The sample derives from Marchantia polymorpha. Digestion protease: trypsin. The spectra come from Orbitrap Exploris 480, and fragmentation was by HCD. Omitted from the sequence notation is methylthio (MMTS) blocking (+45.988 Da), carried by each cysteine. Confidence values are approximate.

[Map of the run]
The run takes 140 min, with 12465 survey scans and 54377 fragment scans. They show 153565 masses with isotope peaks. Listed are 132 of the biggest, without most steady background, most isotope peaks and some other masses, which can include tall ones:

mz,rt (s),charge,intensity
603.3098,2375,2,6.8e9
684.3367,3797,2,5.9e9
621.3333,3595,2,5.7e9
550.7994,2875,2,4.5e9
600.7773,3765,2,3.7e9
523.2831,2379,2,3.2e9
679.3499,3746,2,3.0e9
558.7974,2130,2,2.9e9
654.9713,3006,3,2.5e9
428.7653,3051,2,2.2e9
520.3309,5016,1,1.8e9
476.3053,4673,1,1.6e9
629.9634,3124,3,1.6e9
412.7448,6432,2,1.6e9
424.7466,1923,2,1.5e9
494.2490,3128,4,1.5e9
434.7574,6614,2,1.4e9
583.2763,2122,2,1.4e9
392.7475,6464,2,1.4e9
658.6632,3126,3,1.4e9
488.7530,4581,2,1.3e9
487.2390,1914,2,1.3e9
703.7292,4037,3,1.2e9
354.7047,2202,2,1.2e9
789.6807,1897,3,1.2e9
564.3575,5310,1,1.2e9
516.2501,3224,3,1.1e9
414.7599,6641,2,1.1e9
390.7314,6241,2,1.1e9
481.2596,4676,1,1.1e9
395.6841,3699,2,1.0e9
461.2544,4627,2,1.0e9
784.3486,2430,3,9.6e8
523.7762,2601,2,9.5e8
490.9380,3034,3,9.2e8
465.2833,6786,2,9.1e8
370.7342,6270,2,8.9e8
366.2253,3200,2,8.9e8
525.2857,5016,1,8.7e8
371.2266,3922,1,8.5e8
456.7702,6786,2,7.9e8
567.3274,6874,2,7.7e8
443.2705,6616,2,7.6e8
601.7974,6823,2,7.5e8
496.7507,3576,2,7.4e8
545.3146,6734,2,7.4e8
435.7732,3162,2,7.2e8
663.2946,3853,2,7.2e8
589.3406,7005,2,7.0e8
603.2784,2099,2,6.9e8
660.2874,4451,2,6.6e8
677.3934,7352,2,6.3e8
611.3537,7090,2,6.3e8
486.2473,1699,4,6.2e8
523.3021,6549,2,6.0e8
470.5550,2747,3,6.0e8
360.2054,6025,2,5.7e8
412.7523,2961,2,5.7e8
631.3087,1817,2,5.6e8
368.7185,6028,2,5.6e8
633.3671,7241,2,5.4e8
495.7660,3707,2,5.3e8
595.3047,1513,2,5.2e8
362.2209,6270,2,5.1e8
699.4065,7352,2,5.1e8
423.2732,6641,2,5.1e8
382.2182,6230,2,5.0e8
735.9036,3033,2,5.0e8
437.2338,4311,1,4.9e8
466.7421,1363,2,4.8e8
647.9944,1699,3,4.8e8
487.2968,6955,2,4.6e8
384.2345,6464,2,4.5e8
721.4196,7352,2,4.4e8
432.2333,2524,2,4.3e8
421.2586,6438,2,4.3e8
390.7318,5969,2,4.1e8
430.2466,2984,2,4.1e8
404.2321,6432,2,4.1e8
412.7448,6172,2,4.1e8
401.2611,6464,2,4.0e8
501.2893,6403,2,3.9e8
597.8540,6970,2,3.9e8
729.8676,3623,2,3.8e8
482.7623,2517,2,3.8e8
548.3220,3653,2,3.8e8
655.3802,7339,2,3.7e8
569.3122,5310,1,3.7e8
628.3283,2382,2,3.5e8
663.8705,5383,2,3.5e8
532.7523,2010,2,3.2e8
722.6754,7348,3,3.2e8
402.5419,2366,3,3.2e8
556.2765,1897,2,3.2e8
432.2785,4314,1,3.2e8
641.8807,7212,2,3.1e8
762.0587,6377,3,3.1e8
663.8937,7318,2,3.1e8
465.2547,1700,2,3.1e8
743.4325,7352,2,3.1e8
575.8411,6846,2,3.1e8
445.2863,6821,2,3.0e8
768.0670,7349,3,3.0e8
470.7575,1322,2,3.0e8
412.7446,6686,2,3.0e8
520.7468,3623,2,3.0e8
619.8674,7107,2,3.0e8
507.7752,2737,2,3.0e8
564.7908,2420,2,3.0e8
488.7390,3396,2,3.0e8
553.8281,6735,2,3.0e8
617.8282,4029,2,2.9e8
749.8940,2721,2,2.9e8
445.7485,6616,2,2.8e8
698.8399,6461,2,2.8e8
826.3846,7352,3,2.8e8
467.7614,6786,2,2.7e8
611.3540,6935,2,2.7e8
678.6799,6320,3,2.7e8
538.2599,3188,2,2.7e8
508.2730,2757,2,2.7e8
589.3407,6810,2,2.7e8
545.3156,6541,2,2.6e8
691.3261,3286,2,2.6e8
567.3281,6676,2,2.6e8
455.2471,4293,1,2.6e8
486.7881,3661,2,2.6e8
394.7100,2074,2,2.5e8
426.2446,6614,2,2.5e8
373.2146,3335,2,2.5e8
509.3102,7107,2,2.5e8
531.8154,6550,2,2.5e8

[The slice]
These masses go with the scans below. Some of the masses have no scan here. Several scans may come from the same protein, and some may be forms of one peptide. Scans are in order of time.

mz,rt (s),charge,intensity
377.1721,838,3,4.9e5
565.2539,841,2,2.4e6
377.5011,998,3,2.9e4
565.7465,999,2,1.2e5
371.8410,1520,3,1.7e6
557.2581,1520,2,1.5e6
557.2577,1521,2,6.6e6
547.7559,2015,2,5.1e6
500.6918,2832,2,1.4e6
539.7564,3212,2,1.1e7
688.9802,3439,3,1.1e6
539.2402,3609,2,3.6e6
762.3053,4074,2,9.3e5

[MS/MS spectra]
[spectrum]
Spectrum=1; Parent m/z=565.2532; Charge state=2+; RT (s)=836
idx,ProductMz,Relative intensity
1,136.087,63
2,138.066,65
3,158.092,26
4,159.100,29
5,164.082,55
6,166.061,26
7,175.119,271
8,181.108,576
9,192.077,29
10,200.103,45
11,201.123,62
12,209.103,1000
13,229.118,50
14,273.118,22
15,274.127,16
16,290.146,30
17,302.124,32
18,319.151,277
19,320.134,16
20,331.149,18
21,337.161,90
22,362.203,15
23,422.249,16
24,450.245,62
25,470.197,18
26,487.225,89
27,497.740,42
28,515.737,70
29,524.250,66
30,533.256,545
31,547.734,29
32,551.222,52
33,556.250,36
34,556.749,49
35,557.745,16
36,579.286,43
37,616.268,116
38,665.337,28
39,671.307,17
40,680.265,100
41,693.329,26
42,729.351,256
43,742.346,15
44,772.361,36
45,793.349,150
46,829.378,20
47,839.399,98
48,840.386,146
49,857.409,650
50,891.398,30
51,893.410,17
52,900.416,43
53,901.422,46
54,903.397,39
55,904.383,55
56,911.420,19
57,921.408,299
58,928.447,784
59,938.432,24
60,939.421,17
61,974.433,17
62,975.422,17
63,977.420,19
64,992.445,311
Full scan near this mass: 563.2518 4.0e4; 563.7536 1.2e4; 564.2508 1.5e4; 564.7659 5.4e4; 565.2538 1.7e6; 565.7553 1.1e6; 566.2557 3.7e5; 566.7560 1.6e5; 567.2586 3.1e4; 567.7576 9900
Likeliest peptide: HAQLENM(ox)DR [0.99]
Peak identities:
- 209.103: b2
- 928.447: y8-CH4SO
- 857.409: y7-CH4SO
- 181.108: a2
- 533.256: precursor-CH4SO(2+)
- 992.445: y8
- 921.408: y7
- 319.151: b3-H2O
- 175.119: y1
- 729.351: y6-CH4SO
- 793.349: y6
- 616.268: y5-CH4SO
- 680.265: y5
- 337.161: b3
- 487.225: y4-CH4SO
- 450.245: b4
- 904.383: y7-NH3
- 551.222: y4
- 556.749: precursor-H2O(2+)+i
- 200.103: int AQ
- 579.286: b5
- 903.397: y7-H2O
- 556.250: precursor-H2O(2+)
- 891.398: b8-CH4SO
- 290.146: y2
- 665.337: a6
- 693.329: b6
- 158.092: y1-NH3
- 273.118: y2-NH3
- 975.422: y8-NH3
- 974.433: y8-H2O
- 422.249: a4
- 320.134: b3-NH3

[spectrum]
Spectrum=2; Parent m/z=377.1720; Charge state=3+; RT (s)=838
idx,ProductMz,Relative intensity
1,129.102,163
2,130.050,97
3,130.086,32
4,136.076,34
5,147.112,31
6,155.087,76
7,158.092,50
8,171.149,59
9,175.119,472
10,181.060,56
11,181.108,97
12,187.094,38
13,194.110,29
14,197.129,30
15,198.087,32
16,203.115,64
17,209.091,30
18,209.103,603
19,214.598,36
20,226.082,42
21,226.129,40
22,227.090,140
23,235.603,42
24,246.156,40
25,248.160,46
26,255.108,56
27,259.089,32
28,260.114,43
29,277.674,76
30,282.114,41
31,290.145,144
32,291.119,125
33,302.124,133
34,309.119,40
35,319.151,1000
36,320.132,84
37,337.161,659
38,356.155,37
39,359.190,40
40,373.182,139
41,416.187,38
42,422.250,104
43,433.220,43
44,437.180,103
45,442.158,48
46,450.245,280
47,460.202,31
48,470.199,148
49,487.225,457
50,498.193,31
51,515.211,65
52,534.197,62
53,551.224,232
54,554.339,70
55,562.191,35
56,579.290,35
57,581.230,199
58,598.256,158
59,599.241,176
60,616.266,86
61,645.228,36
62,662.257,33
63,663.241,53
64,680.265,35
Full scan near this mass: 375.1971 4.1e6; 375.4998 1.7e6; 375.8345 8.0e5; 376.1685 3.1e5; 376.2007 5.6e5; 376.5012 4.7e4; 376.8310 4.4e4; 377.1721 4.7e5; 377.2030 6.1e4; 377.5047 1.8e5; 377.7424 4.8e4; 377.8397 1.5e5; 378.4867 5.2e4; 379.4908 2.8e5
The same neutral mass as scan 1, in a different charge state and at about the same time. Shared peaks include that scan's b2, b3, b4, b5, y1, y2, y4 and y5.
Likeliest peptide: HAQLENM(ox)DR [0.99]
Peak identities:
- 319.151: b3-H2O
- 337.161: b3
- 209.103: b2
- 175.119: y1
- 487.225: y4-CH4SO
- 450.245: b4
- 551.224: y4
- 290.145: y2
- 373.182: y3-CH4SO
- 422.250: a4
- 437.180: y3
- 181.108: a2
- 616.266: y5-CH4SO
- 320.132: b3-NH3
- 534.197: y4-NH3
- 663.241: y5-NH3
- 158.092: y1-NH3
- 433.220: b4-NH3
- 680.265: y5
- 579.290: b5
- 662.257: y5-H2O

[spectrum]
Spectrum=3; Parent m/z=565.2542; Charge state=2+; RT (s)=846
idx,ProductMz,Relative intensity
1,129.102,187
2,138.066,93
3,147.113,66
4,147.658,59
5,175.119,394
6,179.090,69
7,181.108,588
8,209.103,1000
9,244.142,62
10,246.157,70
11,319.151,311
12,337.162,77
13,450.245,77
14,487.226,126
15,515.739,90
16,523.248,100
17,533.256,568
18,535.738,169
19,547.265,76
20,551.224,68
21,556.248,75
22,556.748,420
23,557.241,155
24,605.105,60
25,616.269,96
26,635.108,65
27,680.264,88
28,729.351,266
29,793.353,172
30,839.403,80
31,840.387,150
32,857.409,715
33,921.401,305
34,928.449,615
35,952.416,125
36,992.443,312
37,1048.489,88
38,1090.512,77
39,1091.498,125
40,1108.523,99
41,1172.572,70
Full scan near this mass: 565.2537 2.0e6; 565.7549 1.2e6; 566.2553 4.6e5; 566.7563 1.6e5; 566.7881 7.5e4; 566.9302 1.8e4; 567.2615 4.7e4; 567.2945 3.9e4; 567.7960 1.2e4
The same neutral mass as scan 2, at another charge and at about the same time. Shared peaks include that scan's b2, b3, b4, y1, y4 and y5.
Likeliest peptide: HAQLENM(ox)DR [0.99]
Peak identities:
- 209.103: b2
- 857.409: y7-CH4SO
- 928.449: y8-CH4SO
- 181.108: a2
- 533.256: precursor-CH4SO(2+)
- 556.748: precursor-NH3(2+)
- 175.119: y1
- 992.443: y8
- 319.151: b3-H2O
- 921.401: y7
- 729.351: y6-CH4SO
- 793.353: y6
- 487.226: y4-CH4SO
- 616.269: y5-CH4SO
- 680.264: y5
- 450.245: b4
- 337.162: b3
- 556.248: precursor-H2O(2+)
- 551.224: y4

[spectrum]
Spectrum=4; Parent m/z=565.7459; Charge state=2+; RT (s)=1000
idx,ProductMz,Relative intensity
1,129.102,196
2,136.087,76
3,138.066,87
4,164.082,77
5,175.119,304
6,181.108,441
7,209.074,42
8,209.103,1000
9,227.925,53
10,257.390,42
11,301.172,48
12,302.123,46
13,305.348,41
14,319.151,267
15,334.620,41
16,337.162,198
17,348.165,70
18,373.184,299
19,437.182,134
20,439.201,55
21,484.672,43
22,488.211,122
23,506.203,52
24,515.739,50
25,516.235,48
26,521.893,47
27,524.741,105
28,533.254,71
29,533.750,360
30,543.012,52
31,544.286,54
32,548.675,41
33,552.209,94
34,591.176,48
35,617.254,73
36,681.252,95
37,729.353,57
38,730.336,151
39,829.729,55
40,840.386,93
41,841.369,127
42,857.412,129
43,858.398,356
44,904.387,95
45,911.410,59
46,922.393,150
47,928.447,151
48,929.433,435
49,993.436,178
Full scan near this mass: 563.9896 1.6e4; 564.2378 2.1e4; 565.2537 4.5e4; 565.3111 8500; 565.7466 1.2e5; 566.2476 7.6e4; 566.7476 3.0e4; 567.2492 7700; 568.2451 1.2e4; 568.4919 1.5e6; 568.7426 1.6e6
Compared with scan 2, the neutral mass is about 0.98 Da heavier. Shared peaks include scan 2's b2, b3, y1 and y3. Shifted by that mass: scan 2's y4 to 552.209, y5 to 681.252.
Likeliest peptide: HAQLEN(deam)M(ox)DR [0.99]
Peak identities:
- 209.103: b2
- 181.108: a2
- 929.433: y8-CH4SO
- 533.750: precursor-CH4SO(2+)
- 858.398: y7-CH4SO
- 175.119: y1
- 373.184: y3-CH4SO
- 319.151: b3-H2O
- 337.162: b3
- 993.436: y8
- 730.336: y6-CH4SO
- 922.393: y7
- 437.182: y3
- 488.211: y8-H2O(2+)
- 904.387: y7-H2O
- 681.252: y5
- 552.209: y4
- 617.254: y5-CH4SO

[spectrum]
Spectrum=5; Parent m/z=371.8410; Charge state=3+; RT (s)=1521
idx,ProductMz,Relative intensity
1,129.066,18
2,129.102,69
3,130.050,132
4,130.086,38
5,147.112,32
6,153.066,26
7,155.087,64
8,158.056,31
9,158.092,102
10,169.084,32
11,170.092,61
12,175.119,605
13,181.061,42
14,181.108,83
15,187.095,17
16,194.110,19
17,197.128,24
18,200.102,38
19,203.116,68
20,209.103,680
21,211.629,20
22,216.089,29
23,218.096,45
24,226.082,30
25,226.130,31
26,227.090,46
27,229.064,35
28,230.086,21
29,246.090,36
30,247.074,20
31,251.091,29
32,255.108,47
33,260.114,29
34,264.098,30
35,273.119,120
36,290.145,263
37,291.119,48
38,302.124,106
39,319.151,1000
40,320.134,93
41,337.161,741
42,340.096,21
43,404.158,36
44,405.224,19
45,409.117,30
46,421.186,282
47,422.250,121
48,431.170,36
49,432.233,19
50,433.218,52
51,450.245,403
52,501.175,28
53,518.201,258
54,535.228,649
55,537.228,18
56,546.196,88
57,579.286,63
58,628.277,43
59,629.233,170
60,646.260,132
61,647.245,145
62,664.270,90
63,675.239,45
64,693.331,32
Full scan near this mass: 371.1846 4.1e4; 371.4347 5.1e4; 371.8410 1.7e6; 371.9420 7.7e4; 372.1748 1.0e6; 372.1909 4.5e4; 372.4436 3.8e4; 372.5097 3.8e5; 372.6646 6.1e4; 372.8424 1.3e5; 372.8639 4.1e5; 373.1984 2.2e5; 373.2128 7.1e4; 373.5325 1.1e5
Relative to scan 1, the neutral mass is about 15.99 Da lighter. The peaks in common include that scan's b2, b3, b4, b5, b6, y1 and y2. Shifted by that mass: that scan's y4 to 535.228, y5 to 664.270.
Likeliest peptide: HAQLENMDR [0.99]
Peak identities:
- 319.151: b3-H2O
- 337.161: b3
- 209.103: b2
- 535.228: y4
- 175.119: y1
- 450.245: b4
- 421.186: y3
- 290.145: y2
- 518.201: y4-NH3
- 647.245: y5-NH3
- 646.260: y5-H2O
- 422.250: a4
- 273.119: y2-NH3
- 158.092: y1-NH3
- 320.134: b3-NH3
- 664.270: y5
- 181.108: a2
- 579.286: b5
- 433.218: b4-NH3
- 218.096: int NM-CO
- 200.102: int AQ
- 246.090: int NM
- 404.158: y3-NH3
- 169.084: b3(2+)
- 693.331: b6
- 247.074: int MD
- 432.233: b4-H2O

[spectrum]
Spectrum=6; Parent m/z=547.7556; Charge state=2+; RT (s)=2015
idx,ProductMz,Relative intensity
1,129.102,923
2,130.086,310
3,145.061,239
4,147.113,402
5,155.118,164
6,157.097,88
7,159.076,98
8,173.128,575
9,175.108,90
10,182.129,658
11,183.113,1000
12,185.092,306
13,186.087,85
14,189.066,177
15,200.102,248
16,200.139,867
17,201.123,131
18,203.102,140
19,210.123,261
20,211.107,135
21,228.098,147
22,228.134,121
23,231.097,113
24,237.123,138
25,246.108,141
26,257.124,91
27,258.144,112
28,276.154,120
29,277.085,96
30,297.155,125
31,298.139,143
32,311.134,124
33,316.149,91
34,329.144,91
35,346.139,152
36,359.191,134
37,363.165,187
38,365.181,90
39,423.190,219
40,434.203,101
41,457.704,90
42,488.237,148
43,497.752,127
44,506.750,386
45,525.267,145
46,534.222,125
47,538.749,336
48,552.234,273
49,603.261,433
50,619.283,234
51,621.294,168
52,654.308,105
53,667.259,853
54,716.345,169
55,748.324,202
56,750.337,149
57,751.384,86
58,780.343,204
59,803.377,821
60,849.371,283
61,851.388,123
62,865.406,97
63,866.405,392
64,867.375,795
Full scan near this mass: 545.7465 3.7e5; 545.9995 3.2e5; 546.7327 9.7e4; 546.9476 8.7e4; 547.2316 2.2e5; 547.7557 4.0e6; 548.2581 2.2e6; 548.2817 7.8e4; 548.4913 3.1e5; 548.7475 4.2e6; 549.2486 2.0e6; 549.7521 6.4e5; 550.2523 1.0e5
Likeliest peptide: QVSLDEM(ox)EK [0.99]
Peak identities:
- 129.102: y1-H2O
- 200.139: a2
- 667.259: y5
- 803.377: y7-CH4SO
- 867.375: y7
- 603.261: y5-CH4SO
- 147.113: y1
- 538.749: precursor-H2O(2+)
- 130.086: y1-NH3
- 849.371: y7-H2O
- 552.234: y4
- 210.123: b2-H2O
- 423.190: y3
- 780.343: y6
- 716.345: y6-CH4SO
- 488.237: y4-CH4SO
- 525.267: b5-H2O
- 298.139: b3-NH3
- 211.107: b2-NH3
- 359.191: y3-CH4SO
- 297.155: b3-H2O
- 534.222: y4-H2O
- 228.134: b2
- 276.154: y2
- 258.144: y2-H2O
- 654.308: b6-H2O
- 316.149: int SLD

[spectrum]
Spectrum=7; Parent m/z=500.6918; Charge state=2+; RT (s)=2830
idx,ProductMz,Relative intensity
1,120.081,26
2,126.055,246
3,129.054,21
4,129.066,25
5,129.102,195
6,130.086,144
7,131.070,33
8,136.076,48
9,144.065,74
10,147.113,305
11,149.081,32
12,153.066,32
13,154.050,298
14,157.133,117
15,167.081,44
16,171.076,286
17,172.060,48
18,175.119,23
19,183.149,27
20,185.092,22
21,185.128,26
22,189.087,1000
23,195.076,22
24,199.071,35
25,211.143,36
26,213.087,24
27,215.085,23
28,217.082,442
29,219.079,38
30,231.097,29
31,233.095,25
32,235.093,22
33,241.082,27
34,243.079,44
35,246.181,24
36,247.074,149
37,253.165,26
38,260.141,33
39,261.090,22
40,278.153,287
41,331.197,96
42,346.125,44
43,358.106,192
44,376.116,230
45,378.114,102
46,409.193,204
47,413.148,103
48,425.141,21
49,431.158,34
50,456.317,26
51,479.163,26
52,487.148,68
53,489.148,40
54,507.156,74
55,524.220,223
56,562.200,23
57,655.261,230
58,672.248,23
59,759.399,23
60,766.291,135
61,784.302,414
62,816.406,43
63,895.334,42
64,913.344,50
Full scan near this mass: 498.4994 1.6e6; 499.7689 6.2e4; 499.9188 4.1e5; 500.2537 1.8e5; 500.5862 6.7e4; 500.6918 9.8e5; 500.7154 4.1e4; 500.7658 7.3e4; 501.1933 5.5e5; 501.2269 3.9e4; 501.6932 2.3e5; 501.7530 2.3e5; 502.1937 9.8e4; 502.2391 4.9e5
Likeliest peptide: SEEMDMMK [0.99]
Peak identities:
- 189.087: a2
- 217.082: b2
- 784.302: y6
- 147.113: y1
- 278.153: y2
- 376.116: int EMD
- 655.261: y5
- 524.220: y4
- 409.193: y3
- 129.102: y1-H2O
- 358.106: int EMD-H2O
- 247.074: int MD
- 130.086: y1-NH3
- 766.291: y6-H2O
- 378.114: int MDM
- 507.156: int EMDM
- 913.344: y7
- 346.125: b3
- 243.079: int EM-H2O
- 895.334: y7-H2O
- 219.079: int MD-CO
- 199.071: b2-H2O
- 260.141: y2-H2O
- 233.095: int EM-CO
- 261.090: int EM

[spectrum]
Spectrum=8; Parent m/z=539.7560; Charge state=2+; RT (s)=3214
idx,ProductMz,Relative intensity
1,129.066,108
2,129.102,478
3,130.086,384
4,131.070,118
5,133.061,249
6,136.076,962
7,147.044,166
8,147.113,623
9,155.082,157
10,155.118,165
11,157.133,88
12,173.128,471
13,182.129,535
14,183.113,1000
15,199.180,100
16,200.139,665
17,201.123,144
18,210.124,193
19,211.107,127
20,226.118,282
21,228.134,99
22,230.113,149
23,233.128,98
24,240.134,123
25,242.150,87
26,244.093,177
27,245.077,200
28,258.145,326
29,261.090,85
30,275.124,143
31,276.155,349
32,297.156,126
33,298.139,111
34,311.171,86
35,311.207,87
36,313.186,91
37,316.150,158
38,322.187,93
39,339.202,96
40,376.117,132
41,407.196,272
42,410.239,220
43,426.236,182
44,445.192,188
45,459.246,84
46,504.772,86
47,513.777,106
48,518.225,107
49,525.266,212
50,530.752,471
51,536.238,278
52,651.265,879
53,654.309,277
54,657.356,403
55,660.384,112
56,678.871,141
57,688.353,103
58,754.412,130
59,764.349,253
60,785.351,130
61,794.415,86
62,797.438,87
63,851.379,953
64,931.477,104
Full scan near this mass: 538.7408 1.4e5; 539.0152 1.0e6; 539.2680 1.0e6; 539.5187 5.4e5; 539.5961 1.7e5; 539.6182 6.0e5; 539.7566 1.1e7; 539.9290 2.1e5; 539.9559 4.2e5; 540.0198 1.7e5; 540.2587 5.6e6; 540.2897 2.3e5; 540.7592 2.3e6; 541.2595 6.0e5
Against scan 6, the neutral mass is about 16.00 Da lighter. The peaks in common include that scan's b2, y1 and y2. Shifted by that mass: scan 6's y3 to 407.196, y4 to 536.238, y5 to 651.265, y6 to 764.349, y7 to 851.379.
Likeliest peptide: QVSLDEMEK [0.99]
Peak identities:
- 183.113: int SL-H2O
- 851.379: y7
- 651.265: y5
- 200.139: a2
- 147.113: y1
- 129.102: y1-H2O
- 530.752: precursor-H2O(2+)
- 173.128: int SL-CO
- 130.086: y1-NH3
- 276.155: y2
- 258.145: y2-H2O
- 536.238: y4
- 654.309: b6-H2O
- 407.196: y3
- 764.349: y6
- 410.239: b4-H2O
- 525.266: b5-H2O
- 245.077: int DE
- 210.124: b2-H2O
- 445.192: int SLDE
- 316.150: int SLD
- 201.123: int SL
- 376.117: int DEM
- 785.351: b7-H2O
- 211.107: b2-NH3
- 297.156: b3-H2O
- 298.139: b3-NH3
- 518.225: y4-H2O
- 228.134: b2
- 261.090: int EM

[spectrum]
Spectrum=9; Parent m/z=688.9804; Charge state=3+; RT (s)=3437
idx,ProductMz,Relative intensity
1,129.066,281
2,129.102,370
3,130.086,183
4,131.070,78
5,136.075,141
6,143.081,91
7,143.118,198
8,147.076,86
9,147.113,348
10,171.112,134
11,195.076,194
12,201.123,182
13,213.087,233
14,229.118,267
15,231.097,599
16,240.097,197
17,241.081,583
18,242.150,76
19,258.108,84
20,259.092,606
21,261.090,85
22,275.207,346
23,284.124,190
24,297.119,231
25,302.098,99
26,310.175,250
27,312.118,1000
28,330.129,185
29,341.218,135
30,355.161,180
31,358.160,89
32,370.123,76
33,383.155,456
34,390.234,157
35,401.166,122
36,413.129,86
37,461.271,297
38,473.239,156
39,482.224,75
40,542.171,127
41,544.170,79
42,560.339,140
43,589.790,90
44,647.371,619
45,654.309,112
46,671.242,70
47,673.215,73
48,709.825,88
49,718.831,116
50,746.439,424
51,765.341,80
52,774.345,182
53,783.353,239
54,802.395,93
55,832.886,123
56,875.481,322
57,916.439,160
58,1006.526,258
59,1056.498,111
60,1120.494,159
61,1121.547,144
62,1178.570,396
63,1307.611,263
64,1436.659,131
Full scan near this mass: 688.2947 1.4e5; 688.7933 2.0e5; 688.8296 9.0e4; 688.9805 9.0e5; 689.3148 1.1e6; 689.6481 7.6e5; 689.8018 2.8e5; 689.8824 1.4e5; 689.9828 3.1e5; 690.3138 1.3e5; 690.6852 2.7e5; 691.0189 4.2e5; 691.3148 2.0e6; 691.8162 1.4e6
Likeliest peptide: EEAAVEEEGDMEVSVADKK [0.99]
Peak identities:
- 312.118: b3-H2O
- 647.371: y6
- 259.092: b2
- 231.097: a2
- 241.081: b2-H2O
- 383.155: b4-H2O
- 746.439: y7
- 1178.570: y11
- 129.102: y1-H2O
- 147.113: y1
- 275.207: y2
- 875.481: y8
- 461.271: y4
- 229.118: int VE
- 1307.611: y12
- 1006.526: y9
- 783.353: y14(2+)
- 143.118: int AV-CO
- 330.129: b3
- 130.086: y1-NH3
- 201.123: int VE-CO
- 774.345: y14-H2O(2+)
- 390.234: y3
- 1121.547: y10
- 560.339: y5
- 171.112: int AV
- 1436.659: y13
- 832.886: y15(2+)
- 401.166: b4
- 718.831: y13(2+)
- 654.309: y12(2+)
- 302.098: int EGD
- 143.081: int AA
- 589.790: y11(2+)
- 358.160: int VEE
- 709.825: y13-H2O(2+)
- 261.090: int ME
- 242.150: int AAV
- 482.224: b5-H2O

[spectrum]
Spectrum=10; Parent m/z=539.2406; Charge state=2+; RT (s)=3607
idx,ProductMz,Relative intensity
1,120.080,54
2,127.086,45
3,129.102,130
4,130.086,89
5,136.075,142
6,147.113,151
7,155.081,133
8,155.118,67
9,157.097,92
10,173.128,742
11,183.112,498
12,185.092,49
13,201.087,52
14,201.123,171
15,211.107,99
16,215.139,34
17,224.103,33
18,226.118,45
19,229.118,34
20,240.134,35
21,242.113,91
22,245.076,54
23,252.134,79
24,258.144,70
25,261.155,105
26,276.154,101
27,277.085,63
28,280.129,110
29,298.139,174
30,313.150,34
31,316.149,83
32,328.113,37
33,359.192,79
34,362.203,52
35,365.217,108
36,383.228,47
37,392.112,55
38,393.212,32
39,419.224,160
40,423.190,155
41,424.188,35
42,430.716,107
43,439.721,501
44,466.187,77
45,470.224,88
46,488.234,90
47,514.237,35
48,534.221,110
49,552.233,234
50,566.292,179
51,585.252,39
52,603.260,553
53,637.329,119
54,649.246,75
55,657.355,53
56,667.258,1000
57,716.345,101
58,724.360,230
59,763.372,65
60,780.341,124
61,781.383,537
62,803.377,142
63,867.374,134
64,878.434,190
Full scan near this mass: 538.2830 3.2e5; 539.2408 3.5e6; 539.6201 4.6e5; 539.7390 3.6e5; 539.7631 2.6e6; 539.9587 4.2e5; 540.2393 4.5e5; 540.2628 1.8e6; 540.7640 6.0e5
Relative to scan 6, the neutral mass is about 17.03 Da lighter. The peaks in common include that scan's y1, y2, y3, y4, y5, y6 and y7. Shifted by that mass: scan 6's b2 to 211.107.
Likeliest peptide: (pyro)-QVSLDEM(ox)EK [0.99]
Peak identities:
- 667.258: y5
- 603.260: y5-CH4SO
- 183.112: a2
- 552.233: y4
- 298.139: b3
- 423.190: y3
- 147.113: y1
- 803.377: y7-CH4SO
- 867.374: y7
- 129.102: y1-H2O
- 780.341: y6
- 280.129: b3-H2O
- 534.221: y4-H2O
- 276.154: y2
- 716.345: y6-CH4SO
- 211.107: b2
- 488.234: y4-CH4SO
- 130.086: y1-NH3
- 316.149: int SLD
- 359.192: y3-CH4SO
- 649.246: y5-H2O
- 258.144: y2-H2O
- 392.112: int DEM(ox)
- 393.212: b4-H2O

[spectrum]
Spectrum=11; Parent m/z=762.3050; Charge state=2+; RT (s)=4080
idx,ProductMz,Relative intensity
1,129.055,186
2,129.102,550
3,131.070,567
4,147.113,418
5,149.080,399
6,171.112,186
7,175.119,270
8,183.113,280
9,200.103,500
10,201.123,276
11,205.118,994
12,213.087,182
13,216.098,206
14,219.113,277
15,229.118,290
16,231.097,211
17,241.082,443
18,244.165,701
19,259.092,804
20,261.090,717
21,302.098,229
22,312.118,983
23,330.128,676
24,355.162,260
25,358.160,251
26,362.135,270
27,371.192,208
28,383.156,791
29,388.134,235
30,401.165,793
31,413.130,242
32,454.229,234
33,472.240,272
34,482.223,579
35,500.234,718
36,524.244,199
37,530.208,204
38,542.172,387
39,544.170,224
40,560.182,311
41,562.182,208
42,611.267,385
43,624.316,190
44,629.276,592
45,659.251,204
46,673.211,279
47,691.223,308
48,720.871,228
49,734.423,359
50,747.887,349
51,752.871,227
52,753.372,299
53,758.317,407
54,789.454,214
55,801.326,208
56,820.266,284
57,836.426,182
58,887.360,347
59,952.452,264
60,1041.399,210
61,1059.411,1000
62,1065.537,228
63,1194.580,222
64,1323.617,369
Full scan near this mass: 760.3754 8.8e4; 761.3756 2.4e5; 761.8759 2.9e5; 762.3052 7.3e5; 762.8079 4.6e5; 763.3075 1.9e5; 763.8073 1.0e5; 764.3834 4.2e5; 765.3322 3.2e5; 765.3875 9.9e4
Relative to scan 9, this peptide measures about 541.32 Da lighter. The peaks in common include scan 9's b2, b3 and b4. Shifted by that mass: that scan's y7 to 205.118 (y2 here).
Likeliest peptide: EEAAVEEEGDMEVS [0.99]
Peak identities:
- 1059.411: b10
- 205.118: y2
- 312.118: b3-H2O
- 259.092: b2
- 401.165: b4
- 383.156: b4-H2O
- 500.234: b5
- 261.090: int ME
- 330.128: b3
- 629.276: b6
- 482.223: b5-H2O
- 241.082: b2-H2O
- 758.317: b7
- 611.267: b6-H2O
- 887.360: b8
- 229.118: int VE
- 201.123: int VE-CO
- 472.240: a5
- 358.160: int VEE
- 388.134: int EEE
- 302.098: int EGD
- 231.097: a2
- 1041.399: b10-H2O
- 371.192: int EAAV
- 171.112: int AV

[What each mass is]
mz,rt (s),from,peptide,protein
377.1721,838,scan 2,HAQLENM(ox)DR,RRM domain-containing protein (A0A176VMV3)
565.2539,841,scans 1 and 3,HAQLENM(ox)DR,RRM domain-containing protein (A0A176VMV3)
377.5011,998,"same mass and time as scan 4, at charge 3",HAQLEN(deam)M(ox)DR,RRM domain-containing protein (A0A176VMV3)
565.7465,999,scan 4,HAQLEN(deam)M(ox)DR,RRM domain-containing protein (A0A176VMV3)
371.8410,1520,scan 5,HAQLENMDR,RRM domain-containing protein (A0A176VMV3)
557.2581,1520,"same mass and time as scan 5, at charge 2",HAQLENMDR,RRM domain-containing protein (A0A176VMV3)
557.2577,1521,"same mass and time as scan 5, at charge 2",HAQLENMDR,RRM domain-containing protein (A0A176VMV3)
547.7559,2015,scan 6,QVSLDEM(ox)EK,RRM domain-containing protein (A0A176VMV3)
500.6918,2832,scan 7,SEEMDMMK,RRM domain-containing protein (A0A176VMV3)
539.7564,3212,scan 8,QVSLDEMEK,RRM domain-containing protein (A0A176VMV3)
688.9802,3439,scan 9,EEAAVEEEGDMEVSVADKK,RRM domain-containing protein (A0A176VMV3)
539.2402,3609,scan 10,(pyro)-QVSLDEM(ox)EK,RRM domain-containing protein (A0A176VMV3)
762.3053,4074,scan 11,EEAAVEEEGDMEVS,RRM domain-containing protein (A0A176VMV3)

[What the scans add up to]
- Scans 1, 2, 3, 4, 5, 6, 7, 8, 9, 10 and 11: 5 peptides of RRM domain-containing protein (AXG93_412s1230, A0A176VMV3). These scans cover residues 593-611, 625-633 and 636-652 of its 1242 residues.